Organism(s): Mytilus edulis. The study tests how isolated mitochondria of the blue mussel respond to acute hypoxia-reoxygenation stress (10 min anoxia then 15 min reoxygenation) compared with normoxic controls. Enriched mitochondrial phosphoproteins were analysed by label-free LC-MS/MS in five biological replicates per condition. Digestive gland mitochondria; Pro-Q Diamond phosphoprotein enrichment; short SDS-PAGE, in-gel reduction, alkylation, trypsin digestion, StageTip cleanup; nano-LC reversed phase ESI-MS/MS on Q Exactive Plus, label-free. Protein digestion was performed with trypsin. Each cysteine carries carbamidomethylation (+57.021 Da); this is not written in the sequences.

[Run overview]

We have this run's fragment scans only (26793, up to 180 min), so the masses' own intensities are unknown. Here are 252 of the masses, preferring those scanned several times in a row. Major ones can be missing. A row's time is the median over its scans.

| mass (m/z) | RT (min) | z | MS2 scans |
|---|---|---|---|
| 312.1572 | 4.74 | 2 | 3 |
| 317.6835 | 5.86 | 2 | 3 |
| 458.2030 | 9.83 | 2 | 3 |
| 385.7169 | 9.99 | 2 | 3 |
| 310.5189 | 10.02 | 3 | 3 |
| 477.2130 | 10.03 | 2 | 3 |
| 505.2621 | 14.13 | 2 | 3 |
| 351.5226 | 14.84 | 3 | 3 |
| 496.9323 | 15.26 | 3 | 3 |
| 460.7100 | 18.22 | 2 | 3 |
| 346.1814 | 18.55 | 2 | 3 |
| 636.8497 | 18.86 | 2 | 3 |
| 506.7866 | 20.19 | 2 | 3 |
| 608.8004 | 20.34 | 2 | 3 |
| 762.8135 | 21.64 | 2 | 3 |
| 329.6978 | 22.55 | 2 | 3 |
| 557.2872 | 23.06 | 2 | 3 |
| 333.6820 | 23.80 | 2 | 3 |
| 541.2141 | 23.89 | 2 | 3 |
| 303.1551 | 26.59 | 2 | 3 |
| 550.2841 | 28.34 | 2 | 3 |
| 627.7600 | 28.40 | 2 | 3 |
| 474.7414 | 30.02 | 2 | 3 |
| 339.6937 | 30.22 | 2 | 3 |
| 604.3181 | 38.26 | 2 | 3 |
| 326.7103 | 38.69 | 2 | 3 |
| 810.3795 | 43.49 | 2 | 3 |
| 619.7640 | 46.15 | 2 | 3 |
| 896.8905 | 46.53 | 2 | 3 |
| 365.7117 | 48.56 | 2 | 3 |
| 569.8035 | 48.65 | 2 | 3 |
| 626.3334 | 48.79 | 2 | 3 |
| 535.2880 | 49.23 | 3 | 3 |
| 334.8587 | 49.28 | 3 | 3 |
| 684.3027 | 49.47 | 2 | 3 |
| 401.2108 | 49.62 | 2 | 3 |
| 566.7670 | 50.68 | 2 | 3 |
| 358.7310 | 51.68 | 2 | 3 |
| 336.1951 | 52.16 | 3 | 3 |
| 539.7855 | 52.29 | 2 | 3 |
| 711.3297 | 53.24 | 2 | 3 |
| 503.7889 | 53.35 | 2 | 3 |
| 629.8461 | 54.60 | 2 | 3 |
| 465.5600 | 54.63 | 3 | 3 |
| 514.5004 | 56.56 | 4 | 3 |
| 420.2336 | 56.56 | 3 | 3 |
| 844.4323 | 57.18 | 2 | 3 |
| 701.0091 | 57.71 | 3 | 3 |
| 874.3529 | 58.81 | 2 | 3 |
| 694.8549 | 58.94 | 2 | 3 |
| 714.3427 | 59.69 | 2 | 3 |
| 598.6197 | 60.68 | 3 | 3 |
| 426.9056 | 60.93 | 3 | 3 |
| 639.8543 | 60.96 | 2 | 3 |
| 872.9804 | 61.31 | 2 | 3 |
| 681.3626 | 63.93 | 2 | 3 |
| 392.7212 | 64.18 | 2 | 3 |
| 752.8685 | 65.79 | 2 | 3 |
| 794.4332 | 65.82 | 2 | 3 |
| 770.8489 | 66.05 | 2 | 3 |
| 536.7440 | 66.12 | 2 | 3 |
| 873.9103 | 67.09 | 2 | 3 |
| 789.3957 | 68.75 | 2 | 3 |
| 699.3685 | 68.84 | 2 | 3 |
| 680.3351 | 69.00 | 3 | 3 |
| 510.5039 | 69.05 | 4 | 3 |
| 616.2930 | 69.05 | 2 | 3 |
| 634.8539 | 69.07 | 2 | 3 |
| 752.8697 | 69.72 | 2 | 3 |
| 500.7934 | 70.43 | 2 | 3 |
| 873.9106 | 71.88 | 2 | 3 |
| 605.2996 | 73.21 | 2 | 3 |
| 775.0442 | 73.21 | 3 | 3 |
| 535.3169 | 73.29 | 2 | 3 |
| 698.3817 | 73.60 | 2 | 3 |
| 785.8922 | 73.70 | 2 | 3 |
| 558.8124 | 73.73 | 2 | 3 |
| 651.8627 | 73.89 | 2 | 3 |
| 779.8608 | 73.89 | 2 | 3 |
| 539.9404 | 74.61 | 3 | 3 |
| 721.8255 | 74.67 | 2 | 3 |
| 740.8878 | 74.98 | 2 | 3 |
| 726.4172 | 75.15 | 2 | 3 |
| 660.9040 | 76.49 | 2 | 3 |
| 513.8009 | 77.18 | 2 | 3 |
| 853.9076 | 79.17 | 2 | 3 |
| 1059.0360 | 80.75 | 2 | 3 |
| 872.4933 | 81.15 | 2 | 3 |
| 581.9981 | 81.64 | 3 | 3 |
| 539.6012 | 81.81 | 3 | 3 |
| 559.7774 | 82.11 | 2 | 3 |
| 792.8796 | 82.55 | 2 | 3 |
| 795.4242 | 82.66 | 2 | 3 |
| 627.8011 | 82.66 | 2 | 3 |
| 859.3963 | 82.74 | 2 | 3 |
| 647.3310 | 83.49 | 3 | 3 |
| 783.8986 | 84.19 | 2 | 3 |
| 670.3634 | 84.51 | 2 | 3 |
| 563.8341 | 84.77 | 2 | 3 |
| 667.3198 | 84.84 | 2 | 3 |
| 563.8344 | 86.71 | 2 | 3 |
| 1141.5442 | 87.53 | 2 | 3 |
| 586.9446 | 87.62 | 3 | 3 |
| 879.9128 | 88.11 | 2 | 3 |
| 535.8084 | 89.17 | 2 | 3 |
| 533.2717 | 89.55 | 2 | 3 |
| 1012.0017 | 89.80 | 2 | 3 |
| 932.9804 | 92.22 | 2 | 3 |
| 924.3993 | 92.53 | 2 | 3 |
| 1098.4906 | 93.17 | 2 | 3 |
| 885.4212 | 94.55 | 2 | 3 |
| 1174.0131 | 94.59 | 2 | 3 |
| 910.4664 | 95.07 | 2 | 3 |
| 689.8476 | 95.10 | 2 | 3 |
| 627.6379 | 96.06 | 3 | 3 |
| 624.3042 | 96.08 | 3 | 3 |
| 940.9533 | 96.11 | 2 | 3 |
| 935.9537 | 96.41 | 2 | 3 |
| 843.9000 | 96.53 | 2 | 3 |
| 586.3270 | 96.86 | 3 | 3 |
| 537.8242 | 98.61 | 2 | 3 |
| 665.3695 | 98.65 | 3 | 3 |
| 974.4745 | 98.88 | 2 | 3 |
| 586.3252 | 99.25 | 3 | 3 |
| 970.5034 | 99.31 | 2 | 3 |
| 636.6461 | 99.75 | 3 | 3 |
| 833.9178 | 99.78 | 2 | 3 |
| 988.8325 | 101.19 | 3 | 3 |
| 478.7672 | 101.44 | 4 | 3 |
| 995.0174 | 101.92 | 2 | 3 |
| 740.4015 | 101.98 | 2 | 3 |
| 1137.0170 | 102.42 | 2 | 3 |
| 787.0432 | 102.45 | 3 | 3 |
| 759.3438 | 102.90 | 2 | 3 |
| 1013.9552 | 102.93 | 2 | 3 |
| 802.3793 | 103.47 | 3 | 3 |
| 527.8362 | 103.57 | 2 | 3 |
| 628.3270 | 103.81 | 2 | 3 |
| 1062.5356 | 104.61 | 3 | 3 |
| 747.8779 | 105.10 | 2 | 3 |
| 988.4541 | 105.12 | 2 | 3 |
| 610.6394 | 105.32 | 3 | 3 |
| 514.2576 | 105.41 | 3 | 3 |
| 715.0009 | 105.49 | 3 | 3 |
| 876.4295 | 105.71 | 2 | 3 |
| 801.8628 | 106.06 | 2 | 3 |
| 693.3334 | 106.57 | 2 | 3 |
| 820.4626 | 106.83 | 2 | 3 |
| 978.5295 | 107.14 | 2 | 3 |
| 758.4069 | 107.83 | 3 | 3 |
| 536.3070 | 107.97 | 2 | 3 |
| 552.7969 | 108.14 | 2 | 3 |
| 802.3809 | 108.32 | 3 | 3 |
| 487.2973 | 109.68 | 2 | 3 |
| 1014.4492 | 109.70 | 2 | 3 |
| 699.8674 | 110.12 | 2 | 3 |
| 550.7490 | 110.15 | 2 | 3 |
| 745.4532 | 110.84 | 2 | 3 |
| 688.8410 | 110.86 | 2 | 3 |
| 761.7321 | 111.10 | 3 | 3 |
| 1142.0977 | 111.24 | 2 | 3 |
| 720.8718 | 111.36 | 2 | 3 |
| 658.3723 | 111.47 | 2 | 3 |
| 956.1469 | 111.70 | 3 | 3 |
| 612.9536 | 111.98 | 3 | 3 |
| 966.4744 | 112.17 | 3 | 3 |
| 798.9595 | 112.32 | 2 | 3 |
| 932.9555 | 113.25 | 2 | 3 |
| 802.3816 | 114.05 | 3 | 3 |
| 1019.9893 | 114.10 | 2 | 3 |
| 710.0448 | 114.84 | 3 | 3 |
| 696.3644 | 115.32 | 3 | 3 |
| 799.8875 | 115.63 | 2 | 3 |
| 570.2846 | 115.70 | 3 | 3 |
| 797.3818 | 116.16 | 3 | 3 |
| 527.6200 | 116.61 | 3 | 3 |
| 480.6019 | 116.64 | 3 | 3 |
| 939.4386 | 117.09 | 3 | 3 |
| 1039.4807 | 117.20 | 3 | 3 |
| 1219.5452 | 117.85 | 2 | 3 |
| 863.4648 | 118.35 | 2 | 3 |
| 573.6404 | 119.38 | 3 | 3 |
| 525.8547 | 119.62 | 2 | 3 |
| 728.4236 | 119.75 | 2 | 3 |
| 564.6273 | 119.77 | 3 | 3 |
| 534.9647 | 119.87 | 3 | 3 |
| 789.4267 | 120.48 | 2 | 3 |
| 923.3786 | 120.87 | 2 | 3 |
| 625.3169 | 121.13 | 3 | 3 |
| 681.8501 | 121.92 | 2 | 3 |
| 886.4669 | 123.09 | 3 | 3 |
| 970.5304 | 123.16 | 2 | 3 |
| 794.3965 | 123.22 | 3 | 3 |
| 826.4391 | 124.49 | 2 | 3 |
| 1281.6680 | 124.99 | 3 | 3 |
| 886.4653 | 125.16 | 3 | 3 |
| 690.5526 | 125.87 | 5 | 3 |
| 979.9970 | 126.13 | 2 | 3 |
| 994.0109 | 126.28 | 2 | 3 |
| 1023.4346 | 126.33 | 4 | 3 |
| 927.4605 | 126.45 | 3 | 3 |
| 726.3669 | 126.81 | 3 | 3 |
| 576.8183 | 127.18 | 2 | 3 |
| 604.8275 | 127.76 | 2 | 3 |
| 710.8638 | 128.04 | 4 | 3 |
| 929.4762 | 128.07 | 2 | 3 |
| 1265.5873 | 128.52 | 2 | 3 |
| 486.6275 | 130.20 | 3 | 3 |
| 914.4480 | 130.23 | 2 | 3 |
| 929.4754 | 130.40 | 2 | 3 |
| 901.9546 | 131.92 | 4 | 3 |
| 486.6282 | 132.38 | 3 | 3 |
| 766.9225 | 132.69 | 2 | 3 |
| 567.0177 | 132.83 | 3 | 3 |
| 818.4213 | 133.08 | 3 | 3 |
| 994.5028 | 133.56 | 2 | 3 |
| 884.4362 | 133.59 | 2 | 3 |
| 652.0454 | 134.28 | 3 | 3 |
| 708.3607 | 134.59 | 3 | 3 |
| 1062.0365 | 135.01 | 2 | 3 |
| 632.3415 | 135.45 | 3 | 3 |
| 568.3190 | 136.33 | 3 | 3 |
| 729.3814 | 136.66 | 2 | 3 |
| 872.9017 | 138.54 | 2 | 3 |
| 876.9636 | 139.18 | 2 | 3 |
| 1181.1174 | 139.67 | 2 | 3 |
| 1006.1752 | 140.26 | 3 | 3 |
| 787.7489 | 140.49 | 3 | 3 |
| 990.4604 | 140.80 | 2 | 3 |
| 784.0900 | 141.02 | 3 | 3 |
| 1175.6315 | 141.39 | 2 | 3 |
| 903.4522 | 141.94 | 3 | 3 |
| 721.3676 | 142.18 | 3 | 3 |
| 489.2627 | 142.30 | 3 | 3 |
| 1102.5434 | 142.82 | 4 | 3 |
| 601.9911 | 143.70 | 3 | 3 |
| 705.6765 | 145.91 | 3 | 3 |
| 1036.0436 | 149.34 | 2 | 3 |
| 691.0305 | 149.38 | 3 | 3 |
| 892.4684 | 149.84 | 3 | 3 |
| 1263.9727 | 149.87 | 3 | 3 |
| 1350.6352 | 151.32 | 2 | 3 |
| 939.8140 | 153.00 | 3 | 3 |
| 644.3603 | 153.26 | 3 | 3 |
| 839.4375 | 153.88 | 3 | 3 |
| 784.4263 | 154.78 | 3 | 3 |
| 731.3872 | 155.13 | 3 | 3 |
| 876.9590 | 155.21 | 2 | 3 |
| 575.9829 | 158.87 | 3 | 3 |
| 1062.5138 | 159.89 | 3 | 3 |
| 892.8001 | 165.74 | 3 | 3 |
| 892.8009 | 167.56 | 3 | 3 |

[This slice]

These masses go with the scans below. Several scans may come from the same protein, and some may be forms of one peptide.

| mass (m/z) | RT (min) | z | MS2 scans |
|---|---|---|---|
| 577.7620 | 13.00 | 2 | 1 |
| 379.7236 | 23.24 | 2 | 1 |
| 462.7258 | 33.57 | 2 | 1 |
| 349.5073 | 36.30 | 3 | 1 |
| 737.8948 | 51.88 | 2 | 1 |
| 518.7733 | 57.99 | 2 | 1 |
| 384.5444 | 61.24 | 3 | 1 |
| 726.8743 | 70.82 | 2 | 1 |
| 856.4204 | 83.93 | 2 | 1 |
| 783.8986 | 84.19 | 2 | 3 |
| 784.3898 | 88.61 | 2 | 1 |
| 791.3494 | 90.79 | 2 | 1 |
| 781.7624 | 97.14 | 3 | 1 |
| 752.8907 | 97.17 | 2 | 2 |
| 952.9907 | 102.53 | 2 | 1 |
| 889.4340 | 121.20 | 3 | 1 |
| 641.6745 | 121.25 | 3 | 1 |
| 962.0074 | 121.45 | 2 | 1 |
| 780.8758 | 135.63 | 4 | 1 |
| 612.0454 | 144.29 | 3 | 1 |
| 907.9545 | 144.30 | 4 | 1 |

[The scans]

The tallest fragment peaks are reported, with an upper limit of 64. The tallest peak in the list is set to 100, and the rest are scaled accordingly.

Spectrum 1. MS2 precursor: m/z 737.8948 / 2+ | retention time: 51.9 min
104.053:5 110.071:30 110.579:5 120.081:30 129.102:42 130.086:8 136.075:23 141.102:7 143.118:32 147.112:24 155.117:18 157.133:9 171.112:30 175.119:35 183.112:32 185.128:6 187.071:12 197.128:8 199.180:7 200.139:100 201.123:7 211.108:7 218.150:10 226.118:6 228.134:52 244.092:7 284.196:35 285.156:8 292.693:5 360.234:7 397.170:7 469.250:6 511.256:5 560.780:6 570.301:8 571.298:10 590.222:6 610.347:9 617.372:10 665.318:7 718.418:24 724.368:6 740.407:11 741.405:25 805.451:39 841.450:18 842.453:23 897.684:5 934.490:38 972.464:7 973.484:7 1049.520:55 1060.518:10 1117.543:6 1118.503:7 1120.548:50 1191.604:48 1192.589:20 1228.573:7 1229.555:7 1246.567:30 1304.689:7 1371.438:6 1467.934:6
Potential peptides:
* GILAADESTGSIGKR (confident)
Source protein: Fructose-bisphosphate aldolase (MEDL_41564, A0A8S3T4S1)
Identified fragments:
1049.520: y10
1120.548: y11
1191.604: y12
805.451: y8
934.490: y9
175.119: y1
284.196: b3
143.118: a2
171.112: b2
718.418: y7
617.372: y6
360.234: y3
1304.689: y13
560.780: y11^2+
Probable second peptide in the scan: NLGESMTGITNHAK, 2+, precursor 736.86. Ions: y1 147.112, y2 218.150, b2 228.134, b3 285.156, y4 469.250, y5 570.301, y7 740.407, y8 841.450

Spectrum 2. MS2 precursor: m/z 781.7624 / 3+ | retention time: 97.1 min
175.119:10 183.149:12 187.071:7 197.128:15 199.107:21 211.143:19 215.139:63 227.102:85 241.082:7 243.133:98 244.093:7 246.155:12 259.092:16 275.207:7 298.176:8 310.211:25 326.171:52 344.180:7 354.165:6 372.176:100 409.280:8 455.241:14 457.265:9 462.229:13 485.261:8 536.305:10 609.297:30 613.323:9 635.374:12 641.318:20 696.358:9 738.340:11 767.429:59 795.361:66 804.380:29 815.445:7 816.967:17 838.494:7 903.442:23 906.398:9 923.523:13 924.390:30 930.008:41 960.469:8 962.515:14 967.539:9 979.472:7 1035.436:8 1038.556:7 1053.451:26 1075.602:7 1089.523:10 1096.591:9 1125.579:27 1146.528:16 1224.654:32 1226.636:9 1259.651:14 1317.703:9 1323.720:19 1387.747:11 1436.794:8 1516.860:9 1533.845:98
Potential peptides:
* IEEIPEVPLVVSDKVEEYKK (confident)
Source protein: RP-L4e (MEDL_41054, A0A8S3T394)
Identified fragments:
372.176: b3
243.133: b2
1533.845: y13
227.102: int(PE)
215.139: a2
767.429: y13^2+
326.171: int(PEV)
930.008: y16^2+
1224.654: y10
1125.579: y9
310.211: int(VPL)
199.107: int(PE-28)
1323.720: y11
211.143: int(IP)
816.967: y14^2+
259.092: int(EE)
197.128: int(VP)
923.523: y7
635.374: int(PEVPLV)
183.149: int(IP-28)
536.305: int(PEVPL)
457.265: a4
696.358: y5
409.280: int(VPLV)
1436.794: y12
485.261: b4
344.180: a3
275.207: y2
1038.556: y8
241.082: int(EE-18)
815.445: b15-18^2+
354.165: b3-18
Probable second peptide in the scan: AFVHWYVGEGM[+15.9949]EEGEFSEAR, 3+, precursor 782.68. Ions: y1 175.119, y2 246.155, b4 455.241, y4 462.229, y5 609.297, b5 641.318, y6 738.340, y7 795.361, b6 804.380, b8 960.469, y9 1053.451, b9 1089.523

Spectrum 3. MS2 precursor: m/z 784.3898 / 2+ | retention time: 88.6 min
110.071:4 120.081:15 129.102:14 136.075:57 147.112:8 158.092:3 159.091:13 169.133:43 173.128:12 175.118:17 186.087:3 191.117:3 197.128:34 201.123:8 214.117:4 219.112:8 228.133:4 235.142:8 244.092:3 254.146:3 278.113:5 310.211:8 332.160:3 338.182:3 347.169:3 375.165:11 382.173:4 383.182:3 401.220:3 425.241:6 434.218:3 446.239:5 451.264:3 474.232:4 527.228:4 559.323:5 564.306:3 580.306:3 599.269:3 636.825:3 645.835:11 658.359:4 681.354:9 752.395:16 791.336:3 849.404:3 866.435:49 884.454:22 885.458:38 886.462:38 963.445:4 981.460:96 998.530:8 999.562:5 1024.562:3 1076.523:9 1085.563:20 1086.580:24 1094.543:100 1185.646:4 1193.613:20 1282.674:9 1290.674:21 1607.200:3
Potential peptides:
* GGYPVLN[+0.9840]NATEIYR (confident)
Source protein: Protein NipSnap homolog 1,Protein NipSnap homolog 2,Protein NipSnap (MEDL_18451, A0A8S3R5M2)
Identified fragments:
1094.543: y9
981.460: y8
136.075: imm Y
866.435: y7
169.133: int(PV-28)
197.128: int(PV)
1290.674: y11
1193.613: y10
175.118: y1
752.395: y6
375.165: b4
645.835: y11^2+
681.354: y5
310.211: int(PVL)
425.241: int(PVLN[+0.9840])
278.113: b3
446.239: a5
963.445: y8-18
474.232: b5
849.404: y7-17
451.264: y3
338.182: y2
636.825: y11-18^2+
186.087: int(NA)
158.092: y1-17
347.169: a4
580.306: y4

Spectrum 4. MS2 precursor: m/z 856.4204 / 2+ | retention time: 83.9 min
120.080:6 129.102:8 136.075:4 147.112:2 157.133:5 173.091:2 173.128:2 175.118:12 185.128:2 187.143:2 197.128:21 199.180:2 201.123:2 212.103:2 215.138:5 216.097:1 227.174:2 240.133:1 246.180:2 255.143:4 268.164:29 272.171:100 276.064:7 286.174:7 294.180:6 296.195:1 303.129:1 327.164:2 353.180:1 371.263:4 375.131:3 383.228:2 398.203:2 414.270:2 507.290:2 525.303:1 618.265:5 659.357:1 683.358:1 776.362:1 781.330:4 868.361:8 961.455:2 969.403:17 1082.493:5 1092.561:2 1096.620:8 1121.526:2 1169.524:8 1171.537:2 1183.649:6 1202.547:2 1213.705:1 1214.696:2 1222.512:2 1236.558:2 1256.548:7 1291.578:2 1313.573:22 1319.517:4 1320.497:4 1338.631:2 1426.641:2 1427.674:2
Potential peptides:
* LTAIGSSITSYACDPR (confident)
Source protein: TCTEX1D2 (MEDL_66302, A0A8S3VBT0)
Identified fragments:
272.171: y2
268.164: b3-18
1313.573: y12
197.128: b2-18
969.403: y8
175.118: y1
1169.524: y10
868.361: y7
276.064: int(CD)
1256.548: y11
286.174: b3
215.138: b2
1082.493: y9
157.133: int(AI-28)
618.265: y5
255.143: y2-17
781.330: y6
136.075: imm Y
201.123: int(SI)
1426.641: y13
187.143: a2
173.091: int(TA)
185.128: int(AI)
173.128: int(SI-28)
525.303: b6-18

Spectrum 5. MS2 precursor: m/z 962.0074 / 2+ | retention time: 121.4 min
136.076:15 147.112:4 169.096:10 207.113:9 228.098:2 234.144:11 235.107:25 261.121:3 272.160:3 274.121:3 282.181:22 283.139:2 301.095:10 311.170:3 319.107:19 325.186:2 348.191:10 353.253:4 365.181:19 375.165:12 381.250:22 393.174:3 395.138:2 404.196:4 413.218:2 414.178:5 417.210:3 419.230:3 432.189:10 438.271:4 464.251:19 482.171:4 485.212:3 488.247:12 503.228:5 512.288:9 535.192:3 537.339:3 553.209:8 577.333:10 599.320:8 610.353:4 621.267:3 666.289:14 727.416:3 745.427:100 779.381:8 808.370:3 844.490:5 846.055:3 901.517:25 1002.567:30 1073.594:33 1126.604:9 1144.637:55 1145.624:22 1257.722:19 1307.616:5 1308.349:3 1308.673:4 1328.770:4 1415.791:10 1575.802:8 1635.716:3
Potential peptides:
* YAICSAIAATGVPALVMSK (confident)
Source protein: RP-L4e (MEDL_41054, A0A8S3T394)
Identified fragments:
745.427: y7
1144.637: y12
1073.594: y11
1002.567: y10
901.517: y9
235.107: b2
282.181: int(PAL)
381.250: int(VPAL)
365.181: y3
1257.722: y13
464.251: y4
319.107: int(CSA)
136.076: imm Y
666.289: b6
234.144: y2
1415.791: y15
348.191: b3
169.096: int(PA)
432.189: int(AICS)
301.095: int(CSA-18)
577.333: y5
512.288: int(PALVM)
207.113: a2
779.381: b7
1575.802: y16
599.320: int(PALVMS)
844.490: y8
1328.770: y14
147.112: y1
272.160: int(SAI)
727.416: y7-18
274.121: int(IC)
325.186: int(GVPA)

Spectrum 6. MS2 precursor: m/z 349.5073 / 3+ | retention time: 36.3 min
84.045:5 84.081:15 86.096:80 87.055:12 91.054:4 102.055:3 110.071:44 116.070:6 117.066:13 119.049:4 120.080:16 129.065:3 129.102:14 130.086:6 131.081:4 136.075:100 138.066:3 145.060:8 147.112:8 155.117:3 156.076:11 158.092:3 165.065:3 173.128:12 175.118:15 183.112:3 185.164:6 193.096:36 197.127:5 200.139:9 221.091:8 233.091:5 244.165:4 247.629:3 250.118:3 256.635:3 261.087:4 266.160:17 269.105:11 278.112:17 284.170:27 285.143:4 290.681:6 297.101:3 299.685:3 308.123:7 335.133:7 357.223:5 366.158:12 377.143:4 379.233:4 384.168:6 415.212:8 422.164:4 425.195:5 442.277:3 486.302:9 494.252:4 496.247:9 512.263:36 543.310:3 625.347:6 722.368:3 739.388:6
Potential peptides:
* SGYNLPMHK (confident)
Source protein: RP-L4e (MEDL_41054, A0A8S3T394)
Identified fragments:
136.075: imm Y
86.096: imm L/I
110.071: imm H
193.096: int(GY-28)
512.263: y4
284.170: y2
278.112: int(YN)
266.160: y2-18
84.081: imm K-17
129.102: y1-18
117.066: a2
366.158: int(PMH)
87.055: imm N
269.105: int(MH)
147.112: y1
221.091: int(GY)
415.212: y3
145.060: b2
308.123: b3
335.133: int(GYN)
130.086: y1-17
625.347: y5
739.388: y6
494.252: y4-18
422.164: b4
722.368: y6-17
256.635: y4^2+
250.118: int(YN-28)

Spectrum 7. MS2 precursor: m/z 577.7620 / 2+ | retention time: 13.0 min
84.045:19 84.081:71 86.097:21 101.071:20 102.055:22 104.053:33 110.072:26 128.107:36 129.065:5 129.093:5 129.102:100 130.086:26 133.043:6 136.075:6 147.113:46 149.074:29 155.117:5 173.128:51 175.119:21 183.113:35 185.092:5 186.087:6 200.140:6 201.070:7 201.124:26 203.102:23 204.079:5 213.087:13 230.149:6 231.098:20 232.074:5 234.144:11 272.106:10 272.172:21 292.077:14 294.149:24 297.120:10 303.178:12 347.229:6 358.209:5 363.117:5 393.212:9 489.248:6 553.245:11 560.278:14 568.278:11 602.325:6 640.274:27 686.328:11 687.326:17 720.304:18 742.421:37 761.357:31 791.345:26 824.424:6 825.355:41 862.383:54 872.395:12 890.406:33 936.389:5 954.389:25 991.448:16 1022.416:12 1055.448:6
Potential peptides:
* VTEGQSCVM[+15.9949]K (confident)
Source protein: Flavin-containing monooxygenase (MEDL_22061, A0A8S3RID3)
Identified fragments:
129.102: y1-18
84.081: imm K-17
173.128: a2
147.113: y1
825.355: y7
183.113: b2-18
104.053: imm M
890.406: y8-64
761.357: y7-64
640.274: y5
130.086: y1-17
201.124: b2
954.389: y8
294.149: y2
102.055: imm E
101.071: imm Q
84.045: imm E-18
991.448: y9-64
553.245: y4
393.212: y3
133.043: imm C(cam)
489.248: y4-64
1055.448: y9
230.149: y2-64
936.389: y8-18

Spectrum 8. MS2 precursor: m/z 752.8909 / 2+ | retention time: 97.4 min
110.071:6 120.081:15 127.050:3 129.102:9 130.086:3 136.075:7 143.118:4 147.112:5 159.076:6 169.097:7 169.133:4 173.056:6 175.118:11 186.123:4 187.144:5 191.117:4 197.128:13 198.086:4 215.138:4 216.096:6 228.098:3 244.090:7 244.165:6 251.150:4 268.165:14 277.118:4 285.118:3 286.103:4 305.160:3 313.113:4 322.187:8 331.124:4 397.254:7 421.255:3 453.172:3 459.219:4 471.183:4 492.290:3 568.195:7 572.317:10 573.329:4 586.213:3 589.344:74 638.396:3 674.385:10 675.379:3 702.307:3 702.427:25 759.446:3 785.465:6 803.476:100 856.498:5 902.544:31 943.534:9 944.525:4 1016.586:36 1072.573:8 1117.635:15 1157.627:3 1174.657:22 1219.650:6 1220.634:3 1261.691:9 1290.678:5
Potential peptides:
* GDASGTNVTLPAVFR (confident)
Source protein: RP-L4e (MEDL_41054, A0A8S3T394)
Identified fragments:
803.476: y7
589.344: y5
1016.586: y9
902.544: y8
702.427: y6
1174.657: y11
120.081: imm F
1117.635: y10
268.165: int(PAV)
197.128: int(TL-18)
175.118: y1
572.317: y5-17
1261.691: y12
322.187: y2
244.090: b3
169.097: int(PA)
173.056: b2
216.096: a3
785.465: y7-18
159.076: int(AS)
187.144: int(TL-28)
215.138: int(TL)
313.113: b4-18
471.183: b6-18
331.124: b4
702.307: b8
305.160: y2-17
492.290: y4
586.213: b7-17
421.255: y3
1157.627: y11-17

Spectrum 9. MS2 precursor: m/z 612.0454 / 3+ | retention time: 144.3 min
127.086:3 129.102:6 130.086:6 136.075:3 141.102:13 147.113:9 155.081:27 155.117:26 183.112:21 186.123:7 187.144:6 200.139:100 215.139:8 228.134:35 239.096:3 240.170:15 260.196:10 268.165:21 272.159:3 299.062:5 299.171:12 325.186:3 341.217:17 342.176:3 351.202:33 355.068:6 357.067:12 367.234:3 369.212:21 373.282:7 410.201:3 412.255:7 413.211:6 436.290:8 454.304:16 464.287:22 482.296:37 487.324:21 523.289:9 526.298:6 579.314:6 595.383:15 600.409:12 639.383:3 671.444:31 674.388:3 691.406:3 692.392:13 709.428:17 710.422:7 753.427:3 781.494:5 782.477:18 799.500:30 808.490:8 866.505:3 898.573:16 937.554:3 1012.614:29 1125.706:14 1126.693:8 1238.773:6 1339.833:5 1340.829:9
Potential peptides:
* NIPGITLINVQALNLLK (confident)
Source protein: RP-L4e (MEDL_41054, A0A8S3T394)
Identified fragments:
200.139: a2
482.296: int(PGITL)
228.134: b2
671.444: y6
799.500: y7
1012.614: y9
155.081: int(PG)
268.165: int(IPG)
487.324: y4
369.212: int(PGIT)
782.477: y7-17
341.217: int(LIN)
709.428: b7
454.304: int(LNLL)
898.573: y8
595.383: int(PGITLI)
1125.706: y10
692.392: b7-17
600.409: y5
299.171: int(VQA)
260.196: y2
147.113: y1
215.139: int(IT)
412.255: int(VQAL)
373.282: y3
129.102: y1-18
579.314: b6-17
413.211: int(NVQA)
1238.773: y11
130.086: y1-17
187.144: y3^2+
1339.833: y12
691.406: b7-18
342.176: int(NVQ)
127.086: int(PG-28)
272.159: int(GIT)
325.186: b3

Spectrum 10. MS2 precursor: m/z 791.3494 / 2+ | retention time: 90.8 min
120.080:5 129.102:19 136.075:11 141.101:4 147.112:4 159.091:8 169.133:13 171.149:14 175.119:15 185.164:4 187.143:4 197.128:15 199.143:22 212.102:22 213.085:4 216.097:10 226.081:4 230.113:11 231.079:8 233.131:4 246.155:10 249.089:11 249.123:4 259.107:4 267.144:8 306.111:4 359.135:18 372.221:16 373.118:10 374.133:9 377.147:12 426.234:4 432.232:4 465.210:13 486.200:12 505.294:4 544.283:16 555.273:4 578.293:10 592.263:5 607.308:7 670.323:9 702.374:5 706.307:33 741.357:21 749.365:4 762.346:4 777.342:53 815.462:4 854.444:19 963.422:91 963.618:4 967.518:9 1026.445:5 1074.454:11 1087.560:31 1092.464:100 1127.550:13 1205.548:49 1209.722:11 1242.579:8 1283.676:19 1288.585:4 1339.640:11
Potential peptides:
* AGTM[+15.9949]IEWANCWAR (confident)
Source protein: Protein NipSnap homolog 1,Protein NipSnap homolog 2,Protein NipSnap (MEDL_18451, A0A8S3R5M2)
Identified fragments:
1092.464: y8
963.422: y7
777.342: y6
1205.548: y9
706.307: y5
212.102: b3-18
741.357: b7-64
359.135: b4-18
175.119: y1
377.147: b4
249.089: int(TM[+15.9949])
1074.454: y8-18
230.113: b3
246.155: y2
159.091: imm W
231.079: int(TM[+15.9949]-18)
592.263: y4
555.273: b6-64
432.232: y3
306.111: int(GTM[+15.9949])
1288.585: y10-64
426.234: b5-64

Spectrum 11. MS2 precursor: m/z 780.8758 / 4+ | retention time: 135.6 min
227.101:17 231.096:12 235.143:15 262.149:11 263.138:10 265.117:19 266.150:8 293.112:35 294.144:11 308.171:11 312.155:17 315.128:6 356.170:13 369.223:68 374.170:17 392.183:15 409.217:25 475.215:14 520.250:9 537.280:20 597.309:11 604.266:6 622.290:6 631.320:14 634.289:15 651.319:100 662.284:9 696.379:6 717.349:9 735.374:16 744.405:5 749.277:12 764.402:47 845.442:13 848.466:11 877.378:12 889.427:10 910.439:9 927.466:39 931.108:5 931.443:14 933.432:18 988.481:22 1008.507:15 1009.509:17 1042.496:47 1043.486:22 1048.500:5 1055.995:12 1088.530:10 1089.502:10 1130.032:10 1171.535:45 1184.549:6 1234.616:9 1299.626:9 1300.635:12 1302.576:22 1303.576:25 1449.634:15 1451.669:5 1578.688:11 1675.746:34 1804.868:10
Potential peptides:
* ETVYEIQFHAVKPEFMEDYLNQFSR (confident)
Source protein: Protein NipSnap homolog 1,Protein NipSnap homolog 2,Protein NipSnap (MEDL_18451, A0A8S3R5M2)
Identified fragments:
651.319: y5
1042.496: y8
764.402: y6
1171.535: y9
927.466: y7
293.112: int(YE)
1675.746: y13
409.217: y3
1303.576: y10 13C
1302.576: y10
537.280: y4
265.117: int(YE-28)
374.170: int(PEF)
227.101: int(PE)
312.155: b3-18
1449.634: y11
634.289: y5-17
392.183: int(VYE)
235.143: int(VY-28)
475.215: b4-18
931.443: y22^3+ 13C
356.170: int(FHA)
1055.995: y17^2+
231.096: b2
749.277: int(PEFMED)
1300.635: b11-17
308.171: int(HAV)
262.149: y2
1578.688: y12
263.138: int(VY)
520.250: y4-17
717.349: b6-18
1299.626: b11-18
910.439: y7-17
604.266: b5-18
1184.549: y19-18^2+
931.108: y22^3+

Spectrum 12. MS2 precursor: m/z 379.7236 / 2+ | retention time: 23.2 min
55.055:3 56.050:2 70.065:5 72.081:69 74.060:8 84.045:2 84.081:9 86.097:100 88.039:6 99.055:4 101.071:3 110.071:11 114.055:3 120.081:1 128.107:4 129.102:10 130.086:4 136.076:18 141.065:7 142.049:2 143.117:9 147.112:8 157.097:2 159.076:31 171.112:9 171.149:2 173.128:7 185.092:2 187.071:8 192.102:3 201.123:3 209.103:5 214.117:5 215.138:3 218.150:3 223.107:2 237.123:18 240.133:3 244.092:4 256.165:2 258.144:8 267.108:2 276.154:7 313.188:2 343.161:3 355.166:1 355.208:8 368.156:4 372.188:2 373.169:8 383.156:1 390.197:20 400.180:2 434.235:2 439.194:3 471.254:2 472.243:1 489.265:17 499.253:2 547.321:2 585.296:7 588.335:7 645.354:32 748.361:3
Potential peptides:
* LGVVNEK (confident)
Source protein: RP-L4e (MEDL_41054, A0A8S3T394)
Identified fragments:
86.097: imm L/I
72.081: imm V
645.354: y6
390.197: y3
489.265: y4
129.102: y1-18
143.117: a2
171.112: b2
84.081: imm K-17
147.112: y1
373.169: y3-17
258.144: y2-18
276.154: y2
588.335: y5
214.117: int(VN)
244.092: int(NE)
130.086: y1-17
343.161: int(VNE)
84.045: imm E-18
157.097: int(GV)
256.165: int(GVV)
471.254: y4-18
313.188: int(VVN)
372.188: y3-18
472.243: y4-17

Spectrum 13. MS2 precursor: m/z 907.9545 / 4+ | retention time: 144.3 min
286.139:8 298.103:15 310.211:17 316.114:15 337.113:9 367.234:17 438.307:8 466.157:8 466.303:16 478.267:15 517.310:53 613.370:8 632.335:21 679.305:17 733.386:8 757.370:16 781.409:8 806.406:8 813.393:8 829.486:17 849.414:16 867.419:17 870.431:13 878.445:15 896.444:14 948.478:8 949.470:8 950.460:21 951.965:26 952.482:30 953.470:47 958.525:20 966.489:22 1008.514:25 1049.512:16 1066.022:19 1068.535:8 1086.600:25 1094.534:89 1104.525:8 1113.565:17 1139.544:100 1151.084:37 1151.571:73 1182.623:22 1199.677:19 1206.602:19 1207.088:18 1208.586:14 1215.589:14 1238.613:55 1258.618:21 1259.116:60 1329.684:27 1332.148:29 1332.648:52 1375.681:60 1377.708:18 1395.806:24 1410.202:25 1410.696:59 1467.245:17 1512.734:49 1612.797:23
Potential peptides:
* GQGEEPVLGVFSQIGDLYQVHHVWGYTDLQTR (confident)
Source protein: Protein NipSnap homolog 1,Protein NipSnap homolog 2,Protein NipSnap (MEDL_18451, A0A8S3R5M2)
Identified fragments:
1139.544: y9
1094.534: y18^2+
1375.681: y11
1259.116: y21^2+ 13C
1410.696: y24^2+ 13C
1238.613: y10
517.310: y4
1332.648: y22^2+ 13C
1512.734: y12
953.470: y8
1151.084: y19^2+
1332.148: y22^2+
951.965: y15^2+
1410.202: y24^2+
1008.514: y16^2+
966.489: b10
1258.618: y21^2+
632.335: y5
1206.602: y20-17^2+
1066.022: y17^2+
310.211: int(PVL)
367.234: int(PVLG)
679.305: b7-18
867.419: b9
1113.565: b11
466.303: int(PVLGV)
849.414: b9-18
316.114: int(GEE)
298.103: int(GEE-18)
878.445: y7-18
896.444: y7
870.431: y14^2+
949.470: b10-17
613.370: int(PVLGVF)
948.478: b10-18
286.139: int(IGD)
806.406: y13^2+
733.386: y6

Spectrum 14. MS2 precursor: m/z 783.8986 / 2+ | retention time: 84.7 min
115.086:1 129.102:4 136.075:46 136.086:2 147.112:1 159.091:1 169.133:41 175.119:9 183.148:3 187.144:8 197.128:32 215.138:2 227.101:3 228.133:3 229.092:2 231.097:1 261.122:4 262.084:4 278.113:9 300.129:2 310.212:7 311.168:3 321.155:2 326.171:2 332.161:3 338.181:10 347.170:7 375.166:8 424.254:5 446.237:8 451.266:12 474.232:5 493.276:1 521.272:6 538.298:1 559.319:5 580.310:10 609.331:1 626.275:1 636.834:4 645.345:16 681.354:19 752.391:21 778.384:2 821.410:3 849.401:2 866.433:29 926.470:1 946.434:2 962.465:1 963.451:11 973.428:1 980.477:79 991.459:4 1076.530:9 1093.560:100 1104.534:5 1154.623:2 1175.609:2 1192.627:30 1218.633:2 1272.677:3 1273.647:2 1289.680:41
Against scan 3, this peptide measures about 0.98 Da lighter. Shared peaks include that scan's b5, y1, y2, y3, y4, y5, y6 and y7. Moved by the same mass, divided by the ion's charge: that scan's y8 to 980.477, y9 to 1093.560, y10 to 1192.627, y11 to 1289.680, y11^2+ to 645.345.
Potential peptides:
* GGYPVLNNATEIYR (confident)
Source protein: Protein NipSnap homolog 1,Protein NipSnap homolog 2,Protein NipSnap (MEDL_18451, A0A8S3R5M2)
Identified fragments:
1093.560: y9
980.477: y8
136.075: imm Y
1289.680: y11
169.133: int(PV-28)
197.128: int(PV)
1192.627: y10
866.433: y7
752.391: y6
681.354: y5
645.345: y11^2+
451.266: y3
963.451: y8-17
338.181: y2
580.310: y4
1076.530: y9-17
175.119: y1
278.113: b3
446.237: a5
375.166: b4
310.212: int(PVL)
347.170: a4
424.254: int(PVLN)
474.232: b5
636.834: y11-17^2+
261.122: int(YP)
228.133: int(LN)
321.155: y2-17
849.401: y7-17
1175.609: y10-17
300.129: int(NNA)
229.092: int(NN)
231.097: int(TE)
609.331: int(PVLNNA)
538.298: int(PVLNN)
962.465: y8-18

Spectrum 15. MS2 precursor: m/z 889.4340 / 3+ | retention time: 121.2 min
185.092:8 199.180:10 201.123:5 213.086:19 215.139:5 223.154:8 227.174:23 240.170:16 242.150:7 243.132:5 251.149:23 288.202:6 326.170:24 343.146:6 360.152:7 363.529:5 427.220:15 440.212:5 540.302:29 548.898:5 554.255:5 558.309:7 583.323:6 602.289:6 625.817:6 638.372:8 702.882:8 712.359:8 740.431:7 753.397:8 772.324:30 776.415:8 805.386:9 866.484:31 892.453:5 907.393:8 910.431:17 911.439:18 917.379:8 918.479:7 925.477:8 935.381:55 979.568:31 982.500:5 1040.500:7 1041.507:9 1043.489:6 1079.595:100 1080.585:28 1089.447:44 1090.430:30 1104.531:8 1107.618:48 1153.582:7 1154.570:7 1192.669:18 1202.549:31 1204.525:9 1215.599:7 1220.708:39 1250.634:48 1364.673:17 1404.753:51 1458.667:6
Potential peptides:
* HLSFGDDYPGIVNPLDNVEHIADK isolated at M+1 (confident)
Source protein: Endoplasmic reticulum-Golgi intermediate compartment protein 3 (MEDL_3341, A0A8S3PXU0)
Identified fragments:
935.381: b8
1250.634: y11
1089.447: b10
1202.549: b11
772.324: b7
326.170: int(PLD)
251.149: b2
1364.673: y12
1041.507: y9 13C
917.379: b8-18
712.359: y6
223.154: a2
925.477: y8
907.393: a8
1040.500: y9
1153.582: y10
583.323: y5
625.817: y11^2+
243.132: b4^2+
440.212: int(NPLD)

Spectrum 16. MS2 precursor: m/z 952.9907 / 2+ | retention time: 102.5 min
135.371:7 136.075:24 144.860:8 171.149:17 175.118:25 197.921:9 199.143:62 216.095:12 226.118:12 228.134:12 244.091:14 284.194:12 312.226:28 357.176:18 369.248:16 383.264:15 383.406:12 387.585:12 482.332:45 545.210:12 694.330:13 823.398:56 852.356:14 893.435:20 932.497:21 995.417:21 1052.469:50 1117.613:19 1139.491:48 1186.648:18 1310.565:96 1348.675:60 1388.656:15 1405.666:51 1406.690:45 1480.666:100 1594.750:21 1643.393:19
Potential peptides:
* VVIIGIGNSGGDMSTELSR (confident)
Source protein: Flavin-containing monooxygenase (MEDL_22061, A0A8S3RID3)
Identified fragments:
1480.666: y15
1310.565: y13
199.143: b2
823.398: y7
1052.469: y10
1139.491: y11
482.332: b5
312.226: b3
175.118: y1
171.149: a2
383.264: int(VIIG)
284.194: int(IIG)
228.134: int(GIG)

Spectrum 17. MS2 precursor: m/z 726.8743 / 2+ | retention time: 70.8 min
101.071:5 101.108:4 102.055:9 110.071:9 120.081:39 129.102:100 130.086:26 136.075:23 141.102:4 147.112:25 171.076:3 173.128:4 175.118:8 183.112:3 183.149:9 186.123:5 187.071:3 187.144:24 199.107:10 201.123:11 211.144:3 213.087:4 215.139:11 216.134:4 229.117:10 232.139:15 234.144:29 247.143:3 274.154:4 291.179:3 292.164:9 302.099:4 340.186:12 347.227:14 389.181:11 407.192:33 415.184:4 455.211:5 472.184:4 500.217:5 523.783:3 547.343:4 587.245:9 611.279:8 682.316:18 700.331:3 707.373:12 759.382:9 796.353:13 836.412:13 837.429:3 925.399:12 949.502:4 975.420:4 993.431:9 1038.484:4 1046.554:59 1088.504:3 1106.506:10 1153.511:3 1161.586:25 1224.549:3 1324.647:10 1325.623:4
Potential peptides:
* KYDPIECSILSK (confident)
Source protein: TCTEX1D2 (MEDL_66302, A0A8S3VBT0)
Identified fragments:
129.102: y1-18
1046.554: y9
407.192: b3
234.144: y2
130.086: y1-17
147.112: y1
1161.586: y10
136.075: imm Y
347.227: y3
836.412: y7
340.186: int(PIE)
707.373: y6
389.181: b3-18
201.123: int(SI)
1324.647: y11
1106.506: b9
587.245: int(PIECS)
993.431: b8
292.164: b2
183.149: int(PI-28)
102.055: imm E
500.217: int(PIEC)
455.211: int(DPIE)
213.087: int(DP)
547.343: y5
216.134: y2-18
173.128: int(SI-28)
975.420: b8-18
101.108: a1
949.502: y8
274.154: b2-18
1088.504: b9-18
183.112: int(SI-18)
700.331: int(PIECSI)
211.144: int(PI)
523.783: y9^2+

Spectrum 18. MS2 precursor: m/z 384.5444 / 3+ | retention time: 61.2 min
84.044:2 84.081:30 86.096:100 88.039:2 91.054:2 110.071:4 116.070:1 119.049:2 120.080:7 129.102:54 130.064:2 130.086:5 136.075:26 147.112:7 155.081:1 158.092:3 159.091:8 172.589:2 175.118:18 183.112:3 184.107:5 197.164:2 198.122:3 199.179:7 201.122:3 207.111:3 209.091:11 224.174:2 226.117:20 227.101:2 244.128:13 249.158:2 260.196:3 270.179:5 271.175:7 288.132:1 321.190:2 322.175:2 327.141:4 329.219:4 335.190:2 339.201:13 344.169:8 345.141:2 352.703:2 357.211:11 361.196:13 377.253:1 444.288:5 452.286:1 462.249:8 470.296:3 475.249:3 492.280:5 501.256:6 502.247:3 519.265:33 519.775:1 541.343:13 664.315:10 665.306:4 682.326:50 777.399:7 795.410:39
Potential peptides:
* LDKLYGTWR (confident)
Source protein: RP-L4e (MEDL_41054, A0A8S3T394)
Identified fragments:
86.096: imm L/I
682.326: y5
795.410: y6
519.265: y4
84.081: imm K-17
136.075: imm Y
175.118: y1
361.196: y2
339.201: b3-18
244.128: int(DK)
357.211: b3
664.315: y5-18
462.249: y3
159.091: imm W
344.169: y2-17
777.399: y6-18
501.256: y4-18
665.306: y5-17
329.219: a3
470.296: b4
158.092: y1-17
201.122: a2
88.039: imm D
172.589: y2-17^2+
288.132: int(TW)
452.286: b4-18
519.775: y8^2+

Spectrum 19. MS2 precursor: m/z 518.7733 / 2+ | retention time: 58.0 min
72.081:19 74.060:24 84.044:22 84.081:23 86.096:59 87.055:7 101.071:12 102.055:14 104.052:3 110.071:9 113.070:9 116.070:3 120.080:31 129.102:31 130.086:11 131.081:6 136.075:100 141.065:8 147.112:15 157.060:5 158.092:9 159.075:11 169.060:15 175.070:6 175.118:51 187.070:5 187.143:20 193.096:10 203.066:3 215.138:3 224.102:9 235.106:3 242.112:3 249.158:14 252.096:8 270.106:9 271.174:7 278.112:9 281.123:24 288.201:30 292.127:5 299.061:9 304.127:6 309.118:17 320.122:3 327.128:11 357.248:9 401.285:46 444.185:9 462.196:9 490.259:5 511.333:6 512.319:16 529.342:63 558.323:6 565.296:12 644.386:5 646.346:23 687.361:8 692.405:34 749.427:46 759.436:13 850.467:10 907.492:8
Potential peptides:
* EGTGYQLIR (confident)
Source protein: SCP2 (MEDL_53388, A0A8S3UEM4)
Identified fragments:
136.075: imm Y
529.342: y4
86.096: imm L/I
175.118: y1
749.427: y6
401.285: y3
692.405: y5
288.201: y2
74.060: imm T
84.044: imm E-18
512.319: y4-17
169.060: b2-18
102.055: a1
101.071: imm Q
159.075: a2
327.128: b4-18
850.467: y7
270.106: b3-18
158.092: y1-17
907.492: y8
271.174: y2-17
511.333: y4-18
187.070: b2
292.127: int(YQ)

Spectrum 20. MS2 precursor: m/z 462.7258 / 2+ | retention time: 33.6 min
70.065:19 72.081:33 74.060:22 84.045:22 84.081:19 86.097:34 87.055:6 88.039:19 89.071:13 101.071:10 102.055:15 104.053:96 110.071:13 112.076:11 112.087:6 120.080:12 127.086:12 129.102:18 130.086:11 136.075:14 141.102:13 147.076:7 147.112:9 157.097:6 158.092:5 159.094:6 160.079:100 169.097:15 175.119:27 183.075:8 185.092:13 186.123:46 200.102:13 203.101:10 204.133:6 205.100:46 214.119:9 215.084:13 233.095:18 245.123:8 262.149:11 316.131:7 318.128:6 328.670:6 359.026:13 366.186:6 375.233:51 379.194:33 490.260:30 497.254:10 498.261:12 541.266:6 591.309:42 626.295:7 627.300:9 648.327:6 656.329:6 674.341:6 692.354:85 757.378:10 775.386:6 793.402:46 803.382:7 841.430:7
Potential peptides:
* MTTTDLSR (confident)
Source protein: RP-L4e (MEDL_41054, A0A8S3T394)
Identified fragments:
104.053: imm M
692.354: y6
375.233: y3
205.100: a2
793.402: y7
591.309: y5
86.097: imm L/I
490.260: y4
175.119: y1
74.060: imm T
88.039: imm D
233.095: b2
215.084: b2-18
185.092: int(TT-18)
262.149: y2
203.101: int(TT)
245.123: y2-17
316.131: b3-18
318.128: int(TTD)
112.087: imm R-17
775.386: y7-18
674.341: y6-18
158.092: y1-17

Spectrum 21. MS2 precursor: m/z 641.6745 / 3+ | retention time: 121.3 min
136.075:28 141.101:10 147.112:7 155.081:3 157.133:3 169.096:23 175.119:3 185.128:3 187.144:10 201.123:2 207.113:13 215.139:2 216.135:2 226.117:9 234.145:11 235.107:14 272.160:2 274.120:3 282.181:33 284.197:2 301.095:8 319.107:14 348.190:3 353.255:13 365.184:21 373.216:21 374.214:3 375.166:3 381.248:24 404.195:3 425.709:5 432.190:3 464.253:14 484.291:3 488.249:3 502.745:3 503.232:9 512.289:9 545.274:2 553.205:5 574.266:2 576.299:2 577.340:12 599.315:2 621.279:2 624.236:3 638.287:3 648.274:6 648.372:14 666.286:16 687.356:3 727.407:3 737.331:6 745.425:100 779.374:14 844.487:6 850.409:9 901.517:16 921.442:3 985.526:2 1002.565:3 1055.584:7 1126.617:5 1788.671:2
Same neutral mass as scan 5, at another charge and at about the same time. Shared peaks include scan 5's y2, y3, y4, y5, y7, y8, y9 and y10.
Potential peptides:
* YAICSAIAATGVPALVMSK (confident)
Source protein: RP-L4e (MEDL_41054, A0A8S3T394)
Identified fragments:
745.425: y7
282.181: int(PAL)
136.075: imm Y
381.248: int(VPAL)
169.096: int(PA)
365.184: y3
373.216: y7^2+
666.286: b6
901.517: y9
648.372: y6
464.253: y4
779.374: b7
319.107: int(CSA)
235.107: b2
207.113: a2
577.340: y5
234.145: y2
141.101: int(PA-28)
512.289: int(PALVM)
850.409: b8
301.095: int(CSA-18)
147.112: y1
1055.584: y11-18
844.487: y8
648.274: b6-18
1126.617: y12-18
432.190: int(AICS)
1002.565: y10
727.407: y7-18
348.190: b3
921.442: b9
185.128: int(AI)
157.133: int(AI-28)
274.120: int(IC)
985.526: y10-17
284.197: int(ALV)
216.135: y2-18
272.160: int(SAI)

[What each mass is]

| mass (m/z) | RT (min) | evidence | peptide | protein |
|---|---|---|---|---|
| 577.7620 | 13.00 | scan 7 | VTEGQSCVM[+15.9949]K | Flavin-containing monooxygenase (A0A8S3RID3) |
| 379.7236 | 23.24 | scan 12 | LGVVNEK | RP-L4e (A0A8S3T394) |
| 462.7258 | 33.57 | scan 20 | MTTTDLSR | RP-L4e (A0A8S3T394) |
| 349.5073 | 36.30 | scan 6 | SGYNLPMHK | RP-L4e (A0A8S3T394) |
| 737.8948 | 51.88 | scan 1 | GILAADESTGSIGKR | Fructose-bisphosphate aldolase (A0A8S3T4S1) |
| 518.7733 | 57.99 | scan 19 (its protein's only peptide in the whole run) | EGTGYQLIR | SCP2 (A0A8S3UEM4) (rests on one peptide) |
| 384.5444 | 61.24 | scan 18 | LDKLYGTWR | RP-L4e (A0A8S3T394) |
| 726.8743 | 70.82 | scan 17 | KYDPIECSILSK | TCTEX1D2 (A0A8S3VBT0) |
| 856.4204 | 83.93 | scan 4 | LTAIGSSITSYACDPR | TCTEX1D2 (A0A8S3VBT0) |
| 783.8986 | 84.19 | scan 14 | GGYPVLNNATEIYR | Protein NipSnap homolog 1,Protein NipSnap homolog 2,Protein NipSnap (A0A8S3R5M2) |
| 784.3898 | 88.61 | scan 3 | GGYPVLN[+0.9840]NATEIYR | Protein NipSnap homolog 1,Protein NipSnap homolog 2,Protein NipSnap (A0A8S3R5M2) |
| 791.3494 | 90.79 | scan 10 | AGTM[+15.9949]IEWANCWAR | Protein NipSnap homolog 1,Protein NipSnap homolog 2,Protein NipSnap (A0A8S3R5M2) |
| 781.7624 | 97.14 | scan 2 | IEEIPEVPLVVSDKVEEYKK | RP-L4e (A0A8S3T394) |
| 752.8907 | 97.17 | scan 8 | GDASGTNVTLPAVFR | RP-L4e (A0A8S3T394) |
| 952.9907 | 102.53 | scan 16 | VVIIGIGNSGGDMSTELSR | Flavin-containing monooxygenase (A0A8S3RID3) |
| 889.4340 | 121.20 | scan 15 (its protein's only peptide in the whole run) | HLSFGDDYPGIVNPLDNVEHIADK isolated at M+1 | Endoplasmic reticulum-Golgi intermediate compartment protein 3 (A0A8S3PXU0) (rests on one peptide) |
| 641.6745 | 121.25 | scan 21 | YAICSAIAATGVPALVMSK | RP-L4e (A0A8S3T394) |
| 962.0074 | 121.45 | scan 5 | YAICSAIAATGVPALVMSK | RP-L4e (A0A8S3T394) |
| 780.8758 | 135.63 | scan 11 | ETVYEIQFHAVKPEFMEDYLNQFSR | Protein NipSnap homolog 1,Protein NipSnap homolog 2,Protein NipSnap (A0A8S3R5M2) |
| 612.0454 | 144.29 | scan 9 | NIPGITLINVQALNLLK | RP-L4e (A0A8S3T394) |
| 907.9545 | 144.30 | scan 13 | GQGEEPVLGVFSQIGDLYQVHHVWGYTDLQTR | Protein NipSnap homolog 1,Protein NipSnap homolog 2,Protein NipSnap (A0A8S3R5M2) |

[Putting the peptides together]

- Scans 2, 5, 6, 8, 9, 12, 18, 20 and 21: 8 peptides of RP-L4e (MEDL_41054, A0A8S3T394). These scans cover residues 24-38, 131-149, 153-172, 232-248, 269-277, 284-300 and 361-367 of its 394 residues.
- Scans 3, 10, 11, 13 and 14: 4 peptides of Protein NipSnap homolog 1,Protein NipSnap homolog 2,Protein NipSnap (MEDL_18451, A0A8S3R5M2). These scans cover residues 66-90, 126-139, 190-202 and 208-239 of its 280 residues.
- Scans 4 and 17: 2 peptides of TCTEX1D2 (MEDL_66302, A0A8S3VBT0). These scans cover residues 26-41 and 88-99 of its 170 residues.
- Scans 7 and 16: 2 peptides of Flavin-containing monooxygenase (MEDL_22061, A0A8S3RID3). These scans cover residues 45-54 and 185-203 of its 535 residues.